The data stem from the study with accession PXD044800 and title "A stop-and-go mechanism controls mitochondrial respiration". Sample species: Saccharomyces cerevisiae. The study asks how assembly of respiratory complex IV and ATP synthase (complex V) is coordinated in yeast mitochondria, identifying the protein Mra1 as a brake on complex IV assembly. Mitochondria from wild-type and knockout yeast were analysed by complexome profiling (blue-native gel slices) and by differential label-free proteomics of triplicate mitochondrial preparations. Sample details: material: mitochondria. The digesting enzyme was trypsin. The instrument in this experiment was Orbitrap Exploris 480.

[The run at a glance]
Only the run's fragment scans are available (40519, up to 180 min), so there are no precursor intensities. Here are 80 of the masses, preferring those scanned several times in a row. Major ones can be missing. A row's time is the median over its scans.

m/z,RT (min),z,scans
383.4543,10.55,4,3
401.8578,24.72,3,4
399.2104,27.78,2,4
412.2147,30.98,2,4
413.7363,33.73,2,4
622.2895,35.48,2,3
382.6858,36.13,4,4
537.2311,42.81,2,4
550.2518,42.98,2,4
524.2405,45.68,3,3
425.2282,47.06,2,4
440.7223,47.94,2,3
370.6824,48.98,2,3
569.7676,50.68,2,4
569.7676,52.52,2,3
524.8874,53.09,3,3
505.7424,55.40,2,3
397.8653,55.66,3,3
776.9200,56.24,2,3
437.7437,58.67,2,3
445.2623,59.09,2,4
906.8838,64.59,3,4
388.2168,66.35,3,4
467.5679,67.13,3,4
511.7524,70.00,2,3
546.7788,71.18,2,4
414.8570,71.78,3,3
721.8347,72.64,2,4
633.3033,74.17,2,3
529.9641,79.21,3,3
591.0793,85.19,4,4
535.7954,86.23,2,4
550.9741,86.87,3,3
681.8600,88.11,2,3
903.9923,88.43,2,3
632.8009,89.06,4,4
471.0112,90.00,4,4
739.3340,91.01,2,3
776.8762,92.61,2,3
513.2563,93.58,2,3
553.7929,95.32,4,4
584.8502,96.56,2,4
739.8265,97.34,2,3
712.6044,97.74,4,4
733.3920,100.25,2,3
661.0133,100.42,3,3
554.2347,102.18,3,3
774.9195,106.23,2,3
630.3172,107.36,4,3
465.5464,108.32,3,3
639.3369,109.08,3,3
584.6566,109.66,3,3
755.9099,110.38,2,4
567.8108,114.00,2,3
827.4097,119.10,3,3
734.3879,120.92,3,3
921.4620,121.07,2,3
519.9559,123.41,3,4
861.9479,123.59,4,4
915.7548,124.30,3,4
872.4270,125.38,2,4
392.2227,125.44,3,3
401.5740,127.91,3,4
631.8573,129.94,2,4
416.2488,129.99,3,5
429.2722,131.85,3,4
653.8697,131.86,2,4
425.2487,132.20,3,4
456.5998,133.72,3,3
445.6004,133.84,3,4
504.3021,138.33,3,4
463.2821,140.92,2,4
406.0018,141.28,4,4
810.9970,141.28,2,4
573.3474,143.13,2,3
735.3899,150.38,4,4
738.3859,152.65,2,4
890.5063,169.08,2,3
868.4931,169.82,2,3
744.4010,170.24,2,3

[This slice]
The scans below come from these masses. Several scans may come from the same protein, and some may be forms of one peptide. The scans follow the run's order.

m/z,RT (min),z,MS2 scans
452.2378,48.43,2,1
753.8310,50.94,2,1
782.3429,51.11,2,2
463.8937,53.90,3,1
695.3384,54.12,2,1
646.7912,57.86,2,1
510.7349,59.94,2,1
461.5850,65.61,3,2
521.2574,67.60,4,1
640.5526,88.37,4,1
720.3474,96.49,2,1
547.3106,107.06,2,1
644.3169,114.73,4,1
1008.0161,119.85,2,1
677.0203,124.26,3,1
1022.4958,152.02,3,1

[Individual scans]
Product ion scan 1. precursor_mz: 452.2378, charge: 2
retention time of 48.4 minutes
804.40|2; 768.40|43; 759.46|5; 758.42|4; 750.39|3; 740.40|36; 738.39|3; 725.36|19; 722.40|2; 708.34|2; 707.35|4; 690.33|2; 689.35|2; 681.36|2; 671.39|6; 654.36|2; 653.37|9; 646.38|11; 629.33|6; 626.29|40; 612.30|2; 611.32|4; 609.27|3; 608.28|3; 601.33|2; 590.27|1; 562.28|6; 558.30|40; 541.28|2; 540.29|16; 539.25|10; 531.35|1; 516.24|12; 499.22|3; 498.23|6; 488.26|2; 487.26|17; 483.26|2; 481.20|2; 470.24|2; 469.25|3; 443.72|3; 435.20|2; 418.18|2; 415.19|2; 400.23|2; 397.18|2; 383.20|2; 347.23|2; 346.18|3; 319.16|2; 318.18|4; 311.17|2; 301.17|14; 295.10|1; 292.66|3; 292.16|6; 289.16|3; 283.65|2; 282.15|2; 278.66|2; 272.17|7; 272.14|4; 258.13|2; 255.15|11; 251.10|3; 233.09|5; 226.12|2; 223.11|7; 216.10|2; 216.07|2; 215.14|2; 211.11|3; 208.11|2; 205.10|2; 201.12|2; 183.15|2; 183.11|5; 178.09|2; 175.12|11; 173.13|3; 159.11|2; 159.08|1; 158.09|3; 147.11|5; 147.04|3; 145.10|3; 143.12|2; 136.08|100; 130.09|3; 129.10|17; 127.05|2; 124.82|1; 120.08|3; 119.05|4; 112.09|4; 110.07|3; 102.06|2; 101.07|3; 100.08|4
Ions assigned:
175.12  y1 +R
272.17  y2 +P
400.23  y3 +Q
487.26  y4 +S
558.30  y5 +A
671.39  y6 +I
740.40  y7 +S[-18.0106]
233.09  b2 +YS[-18.0106]
346.18  b3 +I
158.09  y1-NH3
255.15  y2-NH3
469.25  y4-H2O
470.24  y4-NH3
540.29  y5-H2O
653.37  y6-H2O
654.36  y6-NH3
722.40  y7-H2O
205.10  a2
318.18  a3
443.72  prec-NH3^2
159.08  internal AS
183.11  internal S[-18.0106]I
216.10  internal SQ
226.12  internal QP
101.07  imm. Q
112.09  imm. R-NH3
136.08  imm. Y
Ranking:
1. YS[-18.0106]IASQPR [90%]
Protein: Single-stranded DNA-binding protein RIM1, mitochondrial (RIM1, P32445)

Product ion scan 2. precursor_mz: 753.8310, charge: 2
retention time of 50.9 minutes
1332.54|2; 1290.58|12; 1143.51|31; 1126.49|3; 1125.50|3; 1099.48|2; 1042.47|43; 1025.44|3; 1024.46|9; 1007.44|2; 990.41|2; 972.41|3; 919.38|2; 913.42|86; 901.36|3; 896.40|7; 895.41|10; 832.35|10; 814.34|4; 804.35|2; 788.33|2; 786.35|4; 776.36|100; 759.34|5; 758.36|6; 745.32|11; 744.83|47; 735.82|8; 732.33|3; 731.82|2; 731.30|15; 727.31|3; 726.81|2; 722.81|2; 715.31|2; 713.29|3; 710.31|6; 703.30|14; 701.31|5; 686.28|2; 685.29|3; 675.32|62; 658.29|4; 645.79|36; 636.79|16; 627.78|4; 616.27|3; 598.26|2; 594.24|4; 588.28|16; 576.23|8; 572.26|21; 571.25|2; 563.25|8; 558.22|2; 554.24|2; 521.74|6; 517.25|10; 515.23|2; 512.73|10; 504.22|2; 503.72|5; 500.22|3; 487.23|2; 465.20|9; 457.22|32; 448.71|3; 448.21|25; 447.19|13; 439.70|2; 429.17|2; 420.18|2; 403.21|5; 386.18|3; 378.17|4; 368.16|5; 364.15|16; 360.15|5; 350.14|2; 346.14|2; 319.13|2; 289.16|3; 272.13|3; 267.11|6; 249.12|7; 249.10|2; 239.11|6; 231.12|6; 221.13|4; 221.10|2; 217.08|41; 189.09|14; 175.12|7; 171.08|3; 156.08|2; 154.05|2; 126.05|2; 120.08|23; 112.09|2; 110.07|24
Ions assigned:
175.12  y1 +R
289.16  y2 +N
403.21  y3 +N
517.25  y4 +N
588.28  y5 +A
675.32  y6 +S
776.36  y7 +T
913.42  y8 +H
457.22  y8^2
1042.47  y9 +E
521.74  y9^2
1143.51  y10 +T
572.26  y10^2
1290.58  y11 +F
645.79  y11^2
710.31  y12^2 +E
217.08  b2 +SE
364.15  b3 +F
465.20  b4 +T
594.24  b5 +E
731.30  b6 +H
832.35  b7 +T
919.38  b8 +S
990.41  b9 +A
1332.54  b12 +NNN
272.13  y2-NH3
386.18  y3-NH3
500.22  y4-NH3
571.25  y5-NH3
658.29  y6-NH3
758.36  y7-H2O
759.34  y7-NH3
895.41  y8-H2O
896.40  y8-NH3
448.21  y8-H2O^2
448.71  y8-NH3^2
1024.46  y9-H2O
1025.44  y9-NH3
512.73  y9-H2O^2
1125.50  y10-H2O
1126.49  y10-NH3
563.25  y10-H2O^2
636.79  y11-H2O^2
701.31  y12-H2O^2
346.14  b3-H2O
447.19  b4-H2O
576.23  b5-H2O
713.29  b6-H2O
814.34  b7-H2O
901.36  b8-H2O
972.41  b9-H2O
189.09  a2
703.30  a6
744.83  prec-H2O^2
745.32  prec-NH3^2
221.10  internal HT-H2O
221.13  internal FT-CO
239.11  internal HT
249.10  internal EH-H2O
249.12  internal FT
267.11  internal EH
350.14  internal TEH-H2O
360.15  internal EFT-H2O
368.16  internal TEH
378.17  internal EFT
515.23  internal FTEH
110.07  imm. H
112.09  imm. R-NH3
120.08  imm. F
Ranking:
1. SEFTEHTSANNNR [99%]
Protein: Single-stranded DNA-binding protein RIM1, mitochondrial (RIM1, P32445)

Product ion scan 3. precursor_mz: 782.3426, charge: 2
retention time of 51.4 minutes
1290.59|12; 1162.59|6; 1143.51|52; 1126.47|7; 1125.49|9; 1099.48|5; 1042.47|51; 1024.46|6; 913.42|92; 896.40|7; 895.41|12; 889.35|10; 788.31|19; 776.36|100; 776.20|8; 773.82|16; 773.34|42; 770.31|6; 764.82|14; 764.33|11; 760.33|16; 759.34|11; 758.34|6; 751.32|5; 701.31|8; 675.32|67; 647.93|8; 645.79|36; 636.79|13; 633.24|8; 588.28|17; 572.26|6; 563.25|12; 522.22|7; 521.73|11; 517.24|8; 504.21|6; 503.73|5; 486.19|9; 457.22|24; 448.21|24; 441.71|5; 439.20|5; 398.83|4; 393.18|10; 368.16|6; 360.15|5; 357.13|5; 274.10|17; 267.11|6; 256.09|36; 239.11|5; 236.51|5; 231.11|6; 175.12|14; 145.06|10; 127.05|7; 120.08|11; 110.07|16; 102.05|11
Compared with scan 2, this peptide measures about 57.02 Da heavier. Shared peaks include that scan's y8, y8^2, y9, y9^2, y10, y10^2, y11 and y11^2. Moved by the same mass: scan 2's b2 to 274.10 (b3 here), b4 to 522.22 (b5 here), b6 to 788.31 (b7 here), b7 to 889.35 (b8 here).
Ions assigned:
175.12  y1 +R
517.24  y4 +NNN
588.28  y5 +A
675.32  y6 +S
776.36  y7 +T
913.42  y8 +H
457.22  y8^2
1042.47  y9 +E
521.73  y9^2
1143.51  y10 +T
572.26  y10^2
1290.59  y11 +F
645.79  y11^2
145.06  b2 +GS
274.10  b3 +E
522.22  b5 +FT
788.31  b7 +EH
889.35  b8 +T
758.34  y7-H2O
759.34  y7-NH3
895.41  y8-H2O
896.40  y8-NH3
448.21  y8-H2O^2
1024.46  y9-H2O
1125.49  y10-H2O
1126.47  y10-NH3
563.25  y10-H2O^2
636.79  y11-H2O^2
701.31  y12-H2O^2
127.05  b2-H2O
256.09  b3-H2O
504.21  b5-H2O
633.24  b6-H2O
770.31  b7-H2O
760.33  a7
773.34  prec-H2O^2
773.82  prec-NH3^2
239.11  internal HT
267.11  internal EH
368.16  internal TEH
102.05  imm. E
110.07  imm. H
120.08  imm. F
Ranking:
1. GSEFTEHTSANNNR [99%]
Protein: Single-stranded DNA-binding protein RIM1, mitochondrial (RIM1, P32445)

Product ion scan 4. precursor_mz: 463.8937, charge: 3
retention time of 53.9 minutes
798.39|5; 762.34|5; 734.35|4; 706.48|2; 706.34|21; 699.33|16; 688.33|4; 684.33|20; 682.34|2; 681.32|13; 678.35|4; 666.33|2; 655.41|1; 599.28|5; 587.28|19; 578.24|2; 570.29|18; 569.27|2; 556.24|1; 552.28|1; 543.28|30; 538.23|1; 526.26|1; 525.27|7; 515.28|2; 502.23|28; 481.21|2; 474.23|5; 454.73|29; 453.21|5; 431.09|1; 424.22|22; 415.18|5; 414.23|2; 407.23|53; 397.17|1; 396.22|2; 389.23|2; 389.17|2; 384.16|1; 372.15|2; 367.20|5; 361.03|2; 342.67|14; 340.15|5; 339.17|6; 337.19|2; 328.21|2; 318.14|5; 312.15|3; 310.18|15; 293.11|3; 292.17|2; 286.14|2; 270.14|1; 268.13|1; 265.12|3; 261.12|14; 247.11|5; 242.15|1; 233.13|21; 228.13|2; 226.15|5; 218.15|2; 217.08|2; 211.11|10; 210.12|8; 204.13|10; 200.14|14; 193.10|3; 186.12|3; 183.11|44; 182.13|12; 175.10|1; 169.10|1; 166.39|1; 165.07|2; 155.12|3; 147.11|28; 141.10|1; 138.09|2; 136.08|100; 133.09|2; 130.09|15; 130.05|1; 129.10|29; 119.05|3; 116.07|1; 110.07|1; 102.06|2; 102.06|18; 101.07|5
Ions assigned:
147.11  y1 +K
204.13  y2 +G
367.20  y3 +Y
424.22  y4 +G
587.28  y5 +Y
684.33  y6 +P
342.67  y6^2
226.15  b2 +KP
414.23  b4 +TS
543.28  b5 +E
706.34  b6 +Y
129.10  y1-H2O
130.09  y1-NH3
186.12  y2-H2O
310.18  b3-NH3
396.22  b4-H2O
525.27  b5-H2O
688.33  b6-H2O
515.28  a5
678.35  a6
217.08  internal SE
233.13  internal YP-CO
261.12  internal YP
265.12  internal EY-CO
268.13  internal PTS-H2O
286.14  internal PTS
293.11  internal EY
318.14  internal PYG
384.16  internal YGY
415.18  internal PTSE
481.21  internal YPYG
538.23  internal PYGYG
102.06  imm. E
136.08  imm. Y
Ranking:
1. KPTSEYPYGYGK [99%]
Protein: Mitochondrial metal transporter 2 (MMT2, Q08970)

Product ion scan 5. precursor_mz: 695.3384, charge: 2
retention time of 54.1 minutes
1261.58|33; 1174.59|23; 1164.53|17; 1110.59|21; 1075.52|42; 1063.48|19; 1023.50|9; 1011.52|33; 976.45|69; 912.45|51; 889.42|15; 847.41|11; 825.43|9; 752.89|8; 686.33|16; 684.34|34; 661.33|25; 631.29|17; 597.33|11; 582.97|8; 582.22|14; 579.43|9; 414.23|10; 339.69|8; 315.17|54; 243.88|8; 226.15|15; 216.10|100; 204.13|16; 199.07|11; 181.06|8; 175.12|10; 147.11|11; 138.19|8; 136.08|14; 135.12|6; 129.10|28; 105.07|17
Same neutral mass as scan 4, in a different charge state and at about the same time. Recurring here: scan 4's b2, b4, y1, y2 and y6.
Ions assigned:
147.11  y1 +K
204.13  y2 +G
684.34  y6
847.41  y7 +Y
976.45  y8 +E
1063.48  y9 +S
1164.53  y10 +T
1261.58  y11 +P
631.29  y11^2
226.15  b2 +KP
414.23  b4 +TS
129.10  y1-H2O
686.33  prec-H2O^2
136.08  imm. Y
Ranking:
1. KPTSEYPYGYGK [99%]
Protein: Mitochondrial metal transporter 2 (MMT2, Q08970)

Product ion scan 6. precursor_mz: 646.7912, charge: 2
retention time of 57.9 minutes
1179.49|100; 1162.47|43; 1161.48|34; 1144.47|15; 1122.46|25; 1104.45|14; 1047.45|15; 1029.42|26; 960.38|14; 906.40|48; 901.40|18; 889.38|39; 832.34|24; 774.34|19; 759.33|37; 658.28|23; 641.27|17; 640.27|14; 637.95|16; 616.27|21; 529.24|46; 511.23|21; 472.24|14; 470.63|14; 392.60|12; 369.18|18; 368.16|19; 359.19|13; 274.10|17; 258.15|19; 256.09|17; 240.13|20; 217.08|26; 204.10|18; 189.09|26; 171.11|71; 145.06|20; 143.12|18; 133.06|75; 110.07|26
Ions assigned:
133.06  y1 +N
204.10  y2 +A
529.24  y5 +HTS
658.28  y6 +E
759.33  y7 +T
906.40  y8 +F
1122.46  y10 +SE
1179.49  y11 +G
171.11  b2 +IG
258.15  b3 +S
901.40  b8
274.10  y3-NH3
511.23  y5-H2O
640.27  y6-H2O
889.38  y8-NH3
1104.45  y10-H2O
1161.48  y11-H2O
1162.47  y11-NH3
240.13  b3-H2O
369.18  b4-H2O
143.12  a2
145.06  internal GS
189.09  internal TS
217.08  internal SE
368.16  internal TEH
110.07  imm. H
Ranking:
1. IGSEFTEHTSAN [99%]
Protein: Single-stranded DNA-binding protein RIM1, mitochondrial (RIM1, P32445)

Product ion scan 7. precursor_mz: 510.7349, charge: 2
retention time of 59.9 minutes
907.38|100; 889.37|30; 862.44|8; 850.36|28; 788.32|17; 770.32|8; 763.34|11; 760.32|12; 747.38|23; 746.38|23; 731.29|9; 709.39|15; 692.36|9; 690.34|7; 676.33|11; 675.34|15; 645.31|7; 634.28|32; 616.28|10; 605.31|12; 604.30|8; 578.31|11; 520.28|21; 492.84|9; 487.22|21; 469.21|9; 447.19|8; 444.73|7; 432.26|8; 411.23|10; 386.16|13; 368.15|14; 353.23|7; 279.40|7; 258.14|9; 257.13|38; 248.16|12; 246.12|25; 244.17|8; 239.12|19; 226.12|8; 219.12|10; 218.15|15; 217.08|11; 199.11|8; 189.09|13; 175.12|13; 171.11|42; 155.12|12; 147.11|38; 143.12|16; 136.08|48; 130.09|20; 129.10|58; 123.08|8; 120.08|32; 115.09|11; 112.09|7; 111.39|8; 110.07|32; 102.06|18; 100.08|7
Relative to scan 6, the neutral mass is about 272.11 Da lighter. Recurring here: that scan's b2 and b3. Shifted by that mass: scan 6's y5 to 257.13 (y2 here), y6 to 386.16 (y3 here), y7 to 487.22 (y4 here), y8 to 634.28 (y5 here), y10 to 850.36 (y7 here).
Ions assigned:
257.13  y2 +HT
386.16  y3 +E
487.22  y4 +T
634.28  y5 +F
850.36  y7 +SE
907.38  y8 +G
171.11  b2 +IG
258.14  b3 +S
102.06  y1-H2O
239.12  y2-H2O
368.15  y3-H2O
469.21  y4-H2O
616.28  y5-H2O
889.37  y8-H2O
143.12  a2
189.09  internal SE-CO
217.08  internal SE
110.07  imm. H
120.08  imm. F
Ranking:
1. IGSEFTEHT [99%]
Protein: Single-stranded DNA-binding protein RIM1, mitochondrial (RIM1, P32445)

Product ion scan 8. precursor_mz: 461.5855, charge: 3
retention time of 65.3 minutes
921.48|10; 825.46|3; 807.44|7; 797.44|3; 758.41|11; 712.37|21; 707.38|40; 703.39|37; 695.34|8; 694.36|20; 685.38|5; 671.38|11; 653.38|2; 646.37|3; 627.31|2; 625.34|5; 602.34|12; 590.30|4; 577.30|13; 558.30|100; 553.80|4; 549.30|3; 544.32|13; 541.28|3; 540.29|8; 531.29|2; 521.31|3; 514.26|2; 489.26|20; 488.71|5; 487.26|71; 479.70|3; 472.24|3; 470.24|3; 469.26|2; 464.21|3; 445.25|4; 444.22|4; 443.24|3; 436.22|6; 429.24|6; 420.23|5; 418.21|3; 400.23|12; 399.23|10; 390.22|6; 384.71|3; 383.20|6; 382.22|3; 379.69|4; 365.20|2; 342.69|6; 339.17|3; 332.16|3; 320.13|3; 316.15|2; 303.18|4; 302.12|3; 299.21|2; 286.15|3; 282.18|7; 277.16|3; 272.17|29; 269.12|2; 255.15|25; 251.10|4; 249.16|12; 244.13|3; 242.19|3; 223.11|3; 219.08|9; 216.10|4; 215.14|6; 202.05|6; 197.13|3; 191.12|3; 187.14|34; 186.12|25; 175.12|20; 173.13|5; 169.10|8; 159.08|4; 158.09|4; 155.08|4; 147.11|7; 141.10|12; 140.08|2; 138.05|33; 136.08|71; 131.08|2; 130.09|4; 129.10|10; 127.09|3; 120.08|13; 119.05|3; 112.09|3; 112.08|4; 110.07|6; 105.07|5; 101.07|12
Against scan 1, the neutral mass is about 479.27 Da heavier. Recurring here: scan 1's y1, y2, y3, y4, y5 and y6. Moved by the same mass: that scan's b2 to 712.37 (b5 here), b3 to 825.46 (b6 here).
Ions assigned:
175.12  y1 +R
272.17  y2 +P
400.23  y3 +Q
487.26  y4 +S
244.13  y4^2
558.30  y5 +A
671.38  y6 +I
758.41  y7 +S
921.48  y8 +Y
553.80  y9^2 +K[+57.0215]
277.16  b2 +YL
625.34  b4 +K[+57.0215]Y
712.37  b5 +S
825.46  b6 +I
158.09  y1-NH3
255.15  y2-NH3
382.22  y3-H2O
383.20  y3-NH3
469.26  y4-H2O
470.24  y4-NH3
540.29  y5-H2O
541.28  y5-NH3
653.38  y6-H2O
445.25  b3-NH3
694.36  b5-H2O
695.34  b5-NH3
807.44  b6-H2O
249.16  a2
131.08  internal AS-CO
159.08  internal AS
216.10  internal SQ
223.11  internal YS-CO
251.10  internal YS
299.21  internal LK[+57.0215]
436.22  internal K[+57.0215]YS
549.30  internal LK[+57.0215]YS
101.07  imm. Q
112.09  imm. R-NH3
136.08  imm. Y
Ranking:
1. YLK[+57.0215]YSIASQPR [90%]
Protein: Single-stranded DNA-binding protein RIM1, mitochondrial (RIM1, P32445)

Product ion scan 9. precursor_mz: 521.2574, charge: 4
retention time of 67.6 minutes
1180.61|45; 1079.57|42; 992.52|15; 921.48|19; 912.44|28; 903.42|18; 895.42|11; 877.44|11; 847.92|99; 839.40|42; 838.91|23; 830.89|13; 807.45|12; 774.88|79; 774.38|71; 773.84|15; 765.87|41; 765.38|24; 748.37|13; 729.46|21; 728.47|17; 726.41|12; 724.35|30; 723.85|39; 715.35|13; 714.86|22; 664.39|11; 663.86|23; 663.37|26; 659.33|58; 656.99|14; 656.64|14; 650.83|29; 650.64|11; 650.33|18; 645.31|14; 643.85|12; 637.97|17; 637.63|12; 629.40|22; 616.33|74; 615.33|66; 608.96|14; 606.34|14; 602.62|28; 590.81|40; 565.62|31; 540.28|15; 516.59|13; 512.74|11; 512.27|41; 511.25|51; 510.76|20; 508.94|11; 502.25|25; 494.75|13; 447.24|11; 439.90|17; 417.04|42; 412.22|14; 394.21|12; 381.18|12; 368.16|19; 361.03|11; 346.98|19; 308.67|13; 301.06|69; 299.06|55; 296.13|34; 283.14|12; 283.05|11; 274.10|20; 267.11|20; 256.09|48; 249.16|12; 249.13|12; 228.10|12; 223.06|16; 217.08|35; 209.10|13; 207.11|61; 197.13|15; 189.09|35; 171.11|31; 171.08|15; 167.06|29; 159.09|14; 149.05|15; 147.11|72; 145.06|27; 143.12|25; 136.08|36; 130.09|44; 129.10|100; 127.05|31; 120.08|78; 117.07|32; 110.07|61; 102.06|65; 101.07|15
Ions assigned:
147.11  y1 +K
807.45  y6
921.48  y7 +N
992.52  y8 +A
1079.57  y9 +S
540.28  y9^2
1180.61  y10 +T
590.81  y10^2
394.21  y10^3
659.33  y11^2 +H
439.90  y11^3
723.85  y12^2 +E
774.38  y13^2 +T
516.59  y13^3
847.92  y14^2 +F
565.62  y14^3
912.44  y15^2 +E
637.63  y16^3 +S
656.64  y17^3 +G
171.11  b2 +IG
129.10  y1-H2O
130.09  y1-NH3
650.33  y11-H2O^2
650.83  y11-NH3^2
714.86  y12-H2O^2
715.35  y12-NH3^2
765.38  y13-H2O^2
765.87  y13-NH3^2
838.91  y14-H2O^2
839.40  y14-NH3^2
903.42  y15-H2O^2
143.12  a2
117.07  internal GS-CO
127.05  internal GS-H2O
145.06  internal GS
171.08  internal TS-H2O
189.09  internal TS
217.08  internal SE
249.13  internal FT
256.09  internal GSE-H2O
267.11  internal EH
274.10  internal GSE
368.16  internal TEH
102.06  imm. E
110.07  imm. H
120.08  imm. F
136.08  imm. Y
637.97  y16^3 iso1
774.88  y13^2 iso1
Ranking:
1. IGSEFTEHTSANNNRYLK with an M+1 precursor [99%]
Protein: Single-stranded DNA-binding protein RIM1, mitochondrial (RIM1, P32445)

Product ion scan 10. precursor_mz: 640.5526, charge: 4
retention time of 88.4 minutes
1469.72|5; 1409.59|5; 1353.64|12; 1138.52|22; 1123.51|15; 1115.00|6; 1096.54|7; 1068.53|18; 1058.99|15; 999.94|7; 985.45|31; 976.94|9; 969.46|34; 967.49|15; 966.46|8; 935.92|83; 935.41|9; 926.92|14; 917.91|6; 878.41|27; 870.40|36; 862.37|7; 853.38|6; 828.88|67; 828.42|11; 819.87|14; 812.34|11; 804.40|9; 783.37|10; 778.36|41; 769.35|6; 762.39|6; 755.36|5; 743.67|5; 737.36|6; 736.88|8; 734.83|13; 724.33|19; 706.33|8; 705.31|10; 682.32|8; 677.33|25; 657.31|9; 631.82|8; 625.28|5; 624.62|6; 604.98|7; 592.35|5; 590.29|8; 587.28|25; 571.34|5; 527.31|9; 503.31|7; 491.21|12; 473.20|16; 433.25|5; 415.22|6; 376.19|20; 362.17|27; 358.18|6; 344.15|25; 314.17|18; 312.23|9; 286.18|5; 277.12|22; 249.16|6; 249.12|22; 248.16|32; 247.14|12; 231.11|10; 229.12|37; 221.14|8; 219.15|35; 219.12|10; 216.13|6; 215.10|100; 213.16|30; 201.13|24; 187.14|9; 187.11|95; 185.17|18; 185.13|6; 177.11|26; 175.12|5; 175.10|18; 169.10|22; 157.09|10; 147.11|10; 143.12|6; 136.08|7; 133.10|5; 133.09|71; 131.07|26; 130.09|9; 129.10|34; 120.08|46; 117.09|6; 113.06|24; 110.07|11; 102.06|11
Ions assigned:
147.11  y1 +K
248.16  y2 +T
587.28  y5 +SHD
724.33  y6 +H
853.38  y7 +E
966.46  y8 +L
1138.52  y10 +GD
1353.64  y12 +SK
677.33  y12^2
734.83  y13^2 +D
778.36  y14^2 +S
828.88  y15^2 +T
878.41  y16^2 +V
935.92  y17^2 +D
985.45  y18^2 +V
657.31  y18^3
1058.99  y19^2 +F
706.33  y19^3
1123.51  y20^2 +E
215.10  b2 +VD
314.17  b3 +V
590.29  b5 +EF
129.10  y1-H2O
130.09  y1-NH3
625.28  y11-NH3^2
769.35  y14-H2O^2
819.87  y15-H2O^2
926.92  y17-H2O^2
976.94  y18-NH3^2
1115.00  y20-NH3^2
187.11  a2
286.18  a3
201.13  internal VT
216.13  internal SK
219.15  internal FV-CO
229.12  internal VE
247.14  internal FV
249.12  internal EF-CO
277.12  internal EF
344.15  internal DVE
358.18  internal VEF-H2O
362.17  internal FVD
376.19  internal VEF
491.21  internal DVEF
102.06  imm. E
110.07  imm. H
120.08  imm. F
Ranking:
1. VDVEFVDVTSDSKGDLEHSHDTK [99%]
Protein: Mitochondrial metal transporter 2 (MMT2, Q08970)

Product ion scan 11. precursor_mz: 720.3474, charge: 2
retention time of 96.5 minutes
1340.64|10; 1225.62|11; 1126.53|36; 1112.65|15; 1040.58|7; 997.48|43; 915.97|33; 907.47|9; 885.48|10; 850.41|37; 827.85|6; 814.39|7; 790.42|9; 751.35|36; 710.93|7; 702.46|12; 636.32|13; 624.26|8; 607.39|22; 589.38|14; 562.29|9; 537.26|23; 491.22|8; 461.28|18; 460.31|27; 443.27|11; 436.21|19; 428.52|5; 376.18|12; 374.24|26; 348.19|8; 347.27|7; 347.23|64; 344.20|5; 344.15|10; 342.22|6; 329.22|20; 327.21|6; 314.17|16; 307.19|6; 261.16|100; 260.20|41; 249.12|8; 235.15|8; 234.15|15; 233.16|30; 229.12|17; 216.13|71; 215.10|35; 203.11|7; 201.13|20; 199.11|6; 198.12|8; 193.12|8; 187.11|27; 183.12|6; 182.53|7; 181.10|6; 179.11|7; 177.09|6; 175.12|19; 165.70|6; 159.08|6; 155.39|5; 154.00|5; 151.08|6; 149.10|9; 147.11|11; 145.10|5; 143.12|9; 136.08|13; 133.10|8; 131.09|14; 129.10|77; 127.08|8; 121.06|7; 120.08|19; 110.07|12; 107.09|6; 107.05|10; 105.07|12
Compared with scan 10, this peptide measures about 1119.50 Da lighter. The peaks in common include that scan's b2, b3 and y1. Moved by the same mass: scan 10's y12 to 234.15 (y2 here).
Ions assigned:
147.11  y1 +K
234.15  y2 +S
436.21  y4 +SD
537.26  y5 +T
636.32  y6 +V
751.35  y7 +D
376.18  y7^2
850.41  y8 +V
997.48  y9 +F
1126.53  y10 +E
1225.62  y11 +V
1340.64  y12 +D
215.10  b2 +VD
314.17  b3 +V
129.10  y1-H2O
216.13  y2-H2O
187.11  a2
344.15  internal DVE
120.08  imm. F
Ranking:
1. VDVEFVDVTSDSK [99%]
Protein: Mitochondrial metal transporter 2 (MMT2, Q08970)

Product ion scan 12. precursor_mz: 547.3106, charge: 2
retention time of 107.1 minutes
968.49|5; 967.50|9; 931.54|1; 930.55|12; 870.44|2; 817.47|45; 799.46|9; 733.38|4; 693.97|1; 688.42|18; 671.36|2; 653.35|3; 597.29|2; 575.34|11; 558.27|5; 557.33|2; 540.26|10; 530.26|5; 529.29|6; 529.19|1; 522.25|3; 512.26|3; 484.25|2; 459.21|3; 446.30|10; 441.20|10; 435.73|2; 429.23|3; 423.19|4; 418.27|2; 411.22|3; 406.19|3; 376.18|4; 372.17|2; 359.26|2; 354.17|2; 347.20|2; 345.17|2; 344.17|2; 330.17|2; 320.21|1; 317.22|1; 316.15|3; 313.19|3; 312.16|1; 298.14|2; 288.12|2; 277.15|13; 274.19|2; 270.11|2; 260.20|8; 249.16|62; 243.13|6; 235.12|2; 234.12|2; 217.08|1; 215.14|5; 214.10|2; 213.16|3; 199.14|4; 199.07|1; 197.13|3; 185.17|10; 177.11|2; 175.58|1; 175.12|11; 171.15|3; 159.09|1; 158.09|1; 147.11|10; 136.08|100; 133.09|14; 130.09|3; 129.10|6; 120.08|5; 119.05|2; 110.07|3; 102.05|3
Ions assigned:
147.11  y1 +K
260.20  y2 +I
359.26  y3 +V
446.30  y4 +S
575.34  y5 +E
688.42  y6 +I
817.47  y7 +E
930.55  y8 +L
277.15  b2 +YL
406.19  b3 +E
129.10  y1-H2O
130.09  y1-NH3
215.14  y4-NH3^2
557.33  y5-H2O
799.46  y7-H2O
249.16  a2
199.07  internal ES-H2O
217.08  internal ES
243.13  internal LE
298.14  internal ESV-H2O
312.16  internal IES-H2O
316.15  internal ESV
330.17  internal IES
429.23  internal IESV
459.21  internal EIES
102.05  imm. E
136.08  imm. Y
Ranking:
1. YLEIESVIK [99%]
Protein: Mitochondrial metal transporter 2 (MMT2, Q08970)
Another precursor seems to contribute: LVVVNFPHSIADATR [z=3] - y1 175.12, b2 213.16, y3 347.20, y7 733.38, y8 870.44, y9 967.50

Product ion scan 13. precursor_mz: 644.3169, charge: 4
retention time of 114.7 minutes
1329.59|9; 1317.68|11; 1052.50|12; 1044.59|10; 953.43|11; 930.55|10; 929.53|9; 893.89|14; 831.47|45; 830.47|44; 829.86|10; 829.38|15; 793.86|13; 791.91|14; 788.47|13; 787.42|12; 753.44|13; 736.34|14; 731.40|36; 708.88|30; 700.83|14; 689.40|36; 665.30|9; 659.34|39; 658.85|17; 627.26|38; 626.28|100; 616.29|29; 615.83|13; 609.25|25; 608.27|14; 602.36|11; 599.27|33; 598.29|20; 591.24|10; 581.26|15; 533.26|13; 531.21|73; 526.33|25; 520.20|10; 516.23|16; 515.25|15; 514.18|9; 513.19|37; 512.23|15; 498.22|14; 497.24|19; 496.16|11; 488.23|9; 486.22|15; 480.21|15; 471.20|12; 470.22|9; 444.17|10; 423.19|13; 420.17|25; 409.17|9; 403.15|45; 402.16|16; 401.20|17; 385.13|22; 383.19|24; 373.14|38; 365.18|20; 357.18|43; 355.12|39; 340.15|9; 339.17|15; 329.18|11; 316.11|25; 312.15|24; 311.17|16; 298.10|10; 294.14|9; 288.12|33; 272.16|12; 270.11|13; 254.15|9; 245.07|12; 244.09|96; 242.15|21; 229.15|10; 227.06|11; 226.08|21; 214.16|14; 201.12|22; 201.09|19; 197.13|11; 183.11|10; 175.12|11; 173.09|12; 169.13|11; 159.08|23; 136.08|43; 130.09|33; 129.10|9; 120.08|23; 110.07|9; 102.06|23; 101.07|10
Ions assigned:
339.17  y6^2
953.43  y8 +FE
1052.50  y9 +V
1329.59  y11 +NY
665.30  y11^2
700.83  y12^2 +A
736.34  y13^2 +A
793.86  y14^2 +D
829.38  y15^2 +A
893.89  y16^2 +E
526.33  b5
689.40  b6 +Y
788.47  b7 +V
129.10  y1-H2O
130.09  y1-NH3
102.06  imm. E
120.08  imm. F
136.08  imm. Y
Ranking:
1. K[+57.0215]GALVYVEADAANYVFERDDGSK [30%]
2. [+57.0215]-KGALVYVEADAANYVFERDDGSK [5%]
3. something else [65%]
Protein: Single-stranded DNA-binding protein RIM1, mitochondrial (RIM1, P32445), if the peptide is right

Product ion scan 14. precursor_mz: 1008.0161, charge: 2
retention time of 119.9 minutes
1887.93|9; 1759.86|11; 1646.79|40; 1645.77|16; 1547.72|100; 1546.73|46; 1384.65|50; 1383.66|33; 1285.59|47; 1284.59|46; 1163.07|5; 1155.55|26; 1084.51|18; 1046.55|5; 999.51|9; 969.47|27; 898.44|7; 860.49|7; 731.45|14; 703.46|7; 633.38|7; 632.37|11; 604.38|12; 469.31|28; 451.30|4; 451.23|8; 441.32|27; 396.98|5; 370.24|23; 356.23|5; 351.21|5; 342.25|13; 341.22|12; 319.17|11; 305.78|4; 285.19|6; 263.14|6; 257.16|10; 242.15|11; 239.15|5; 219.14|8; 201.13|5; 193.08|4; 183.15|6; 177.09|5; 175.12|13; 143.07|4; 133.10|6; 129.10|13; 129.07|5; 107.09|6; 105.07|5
Ions assigned:
175.12  y1 +R
451.23  y3 +FE
898.44  y7
969.47  y8 +A
1084.51  y9 +D
1155.55  y10 +A
1284.59  y11 +E
1383.66  y12 +V
1546.73  y13 +Y
1645.77  y14 +V
257.16  b3 +KGA
370.24  b4 +L
469.31  b5 +V
632.37  b6 +Y
731.45  b7 +V
860.49  b8 +E
1046.55  b10 +AD
239.15  b3-H2O
451.30  b5-H2O
342.25  a4
441.32  a5
604.38  a6
703.46  a7
999.51  prec-NH3^2
242.15  internal GAL
263.14  internal VY
341.22  internal GALV
1285.59  y11 iso1
Ranking:
1. KGALVYVEADAANYVFER [99%]
Protein: Single-stranded DNA-binding protein RIM1, mitochondrial (RIM1, P32445)

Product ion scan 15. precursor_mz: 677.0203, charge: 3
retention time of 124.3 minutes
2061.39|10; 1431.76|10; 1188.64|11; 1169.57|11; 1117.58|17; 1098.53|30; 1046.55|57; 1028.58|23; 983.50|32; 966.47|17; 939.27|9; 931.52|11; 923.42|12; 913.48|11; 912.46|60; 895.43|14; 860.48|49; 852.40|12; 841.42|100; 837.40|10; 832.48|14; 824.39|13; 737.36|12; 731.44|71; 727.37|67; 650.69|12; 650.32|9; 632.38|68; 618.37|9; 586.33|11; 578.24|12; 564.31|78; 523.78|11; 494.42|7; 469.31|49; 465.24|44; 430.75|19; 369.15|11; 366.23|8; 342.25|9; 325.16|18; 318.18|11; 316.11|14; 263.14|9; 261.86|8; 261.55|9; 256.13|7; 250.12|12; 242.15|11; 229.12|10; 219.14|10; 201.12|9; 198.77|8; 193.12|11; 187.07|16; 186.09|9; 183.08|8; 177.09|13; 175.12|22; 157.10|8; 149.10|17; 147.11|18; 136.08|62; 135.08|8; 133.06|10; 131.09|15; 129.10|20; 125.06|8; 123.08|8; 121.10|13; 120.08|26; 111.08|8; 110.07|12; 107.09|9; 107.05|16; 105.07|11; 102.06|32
Against scan 14, this peptide measures about 14.02 Da heavier. Recurring here: that scan's b5, b6, b7, b8, b10 and y1. Shifted by that mass: that scan's y3 to 465.24, y7 to 912.46, y8 to 983.50, y9 to 1098.53, y10 to 1169.57.
Ions assigned:
175.12  y1 +R
318.18  y2 +E[+14.0157]
465.24  y3 +F
564.31  y4 +V
727.37  y5 +Y
841.42  y6 +N
912.46  y7 +A
983.50  y8 +A
1098.53  y9 +D
1169.57  y10 +A
469.31  b5
632.38  b6 +Y
731.44  b7 +V
366.23  b7^2
860.48  b8 +E
430.75  b8^2
931.52  b9 +A
1046.55  b10 +D
523.78  b10^2
1117.58  b11 +A
1188.64  b12 +A
824.39  y6-NH3
895.43  y7-NH3
966.47  y8-NH3
120.08  b3-H2O^2
186.09  internal AN
187.07  internal AD
201.12  internal VE-CO
229.12  internal VE
242.15  internal GAL
263.14  internal VY
316.11  internal EAD
102.06  imm. E
136.08  imm. Y
Ranking:
1. KGALVYVEADAANYVFE[+14.0157]R [90%]
Protein: Single-stranded DNA-binding protein RIM1, mitochondrial (RIM1, P32445)

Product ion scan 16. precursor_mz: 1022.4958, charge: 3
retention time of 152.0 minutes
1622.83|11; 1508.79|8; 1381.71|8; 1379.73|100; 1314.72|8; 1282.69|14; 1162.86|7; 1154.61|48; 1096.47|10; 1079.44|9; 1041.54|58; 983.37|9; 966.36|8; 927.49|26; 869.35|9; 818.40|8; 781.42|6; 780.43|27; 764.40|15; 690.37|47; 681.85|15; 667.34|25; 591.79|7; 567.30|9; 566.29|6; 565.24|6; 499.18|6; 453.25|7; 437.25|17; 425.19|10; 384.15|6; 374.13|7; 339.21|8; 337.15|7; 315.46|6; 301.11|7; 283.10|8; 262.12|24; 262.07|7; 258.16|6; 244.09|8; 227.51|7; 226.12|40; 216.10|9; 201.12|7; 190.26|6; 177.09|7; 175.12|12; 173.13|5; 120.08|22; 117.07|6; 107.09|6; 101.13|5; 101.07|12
Ions assigned:
175.12  y1 +R
437.25  y3 +YV
566.29  y4 +E
667.34  y5 +T
780.43  y6 +L
927.49  y7 +F
1041.54  y8 +N
1154.61  y9 +I
1282.69  y10 +Q
1379.73  y11 +P
690.37  y11^2
1508.79  y12 +E
1622.83  y13 +N
301.11  b3 +DGQ
869.35  b7
983.37  b8 +N
1096.47  b9 +I
681.85  y11-NH3^2
283.10  b3-H2O
384.15  b4-H2O
499.18  b5-NH3
966.36  b8-NH3
1079.44  b9-NH3
173.13  internal TV-CO
201.12  internal TV
216.10  internal TN
226.12  internal PQ
244.09  internal NE
262.12  internal FN
339.21  internal PQI
453.25  internal PQIN
101.07  imm. Q
120.08  imm. F
Ranking:
1. DGQTNW[+3.9949]YNITVFNEPQINFLTEYVR [85%]
2. something else [15%]
Protein: Single-stranded DNA-binding protein RIM1, mitochondrial (RIM1, P32445)

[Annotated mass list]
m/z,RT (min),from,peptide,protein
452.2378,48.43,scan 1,YS[-18.0106]IASQPR,RIM1
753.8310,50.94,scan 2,SEFTEHTSANNNR,RIM1
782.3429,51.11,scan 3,GSEFTEHTSANNNR,RIM1
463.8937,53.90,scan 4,KPTSEYPYGYGK,MMT2
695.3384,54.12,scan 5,KPTSEYPYGYGK,MMT2
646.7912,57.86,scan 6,IGSEFTEHTSAN,RIM1
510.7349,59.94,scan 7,IGSEFTEHT,RIM1
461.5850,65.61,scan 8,YLK[+57.0215]YSIASQPR,RIM1
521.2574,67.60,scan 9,IGSEFTEHTSANNNRYLK with an M+1 precursor,RIM1
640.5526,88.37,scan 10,VDVEFVDVTSDSKGDLEHSHDTK,MMT2
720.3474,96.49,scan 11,VDVEFVDVTSDSK,MMT2
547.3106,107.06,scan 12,YLEIESVIK,MMT2
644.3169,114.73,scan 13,K[+57.0215]GALVYVEADAANYVFERDDGSK (only a guess),"RIM1, if the peptide is right"
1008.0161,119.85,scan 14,KGALVYVEADAANYVFER,RIM1
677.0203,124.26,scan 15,KGALVYVEADAANYVFE[+14.0157]R,RIM1
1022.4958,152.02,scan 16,DGQTNW[+3.9949]YNITVFNEPQINFLTEYVR,RIM1

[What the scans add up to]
- Scans 1, 2, 3, 6, 7, 8, 9, 14, 15 and 16: 9 peptides of Single-stranded DNA-binding protein RIM1, mitochondrial (RIM1, P32445). These scans cover residues 28-53 and 55-97 of its 135 residues. Scan 13 may belong here too.
- Scans 4, 5, 10, 11 and 12: 4 peptides of Mitochondrial metal transporter 2 (MMT2, Q08970). These scans cover residues 186-197, 362-370 and 443-465 of its 484 residues.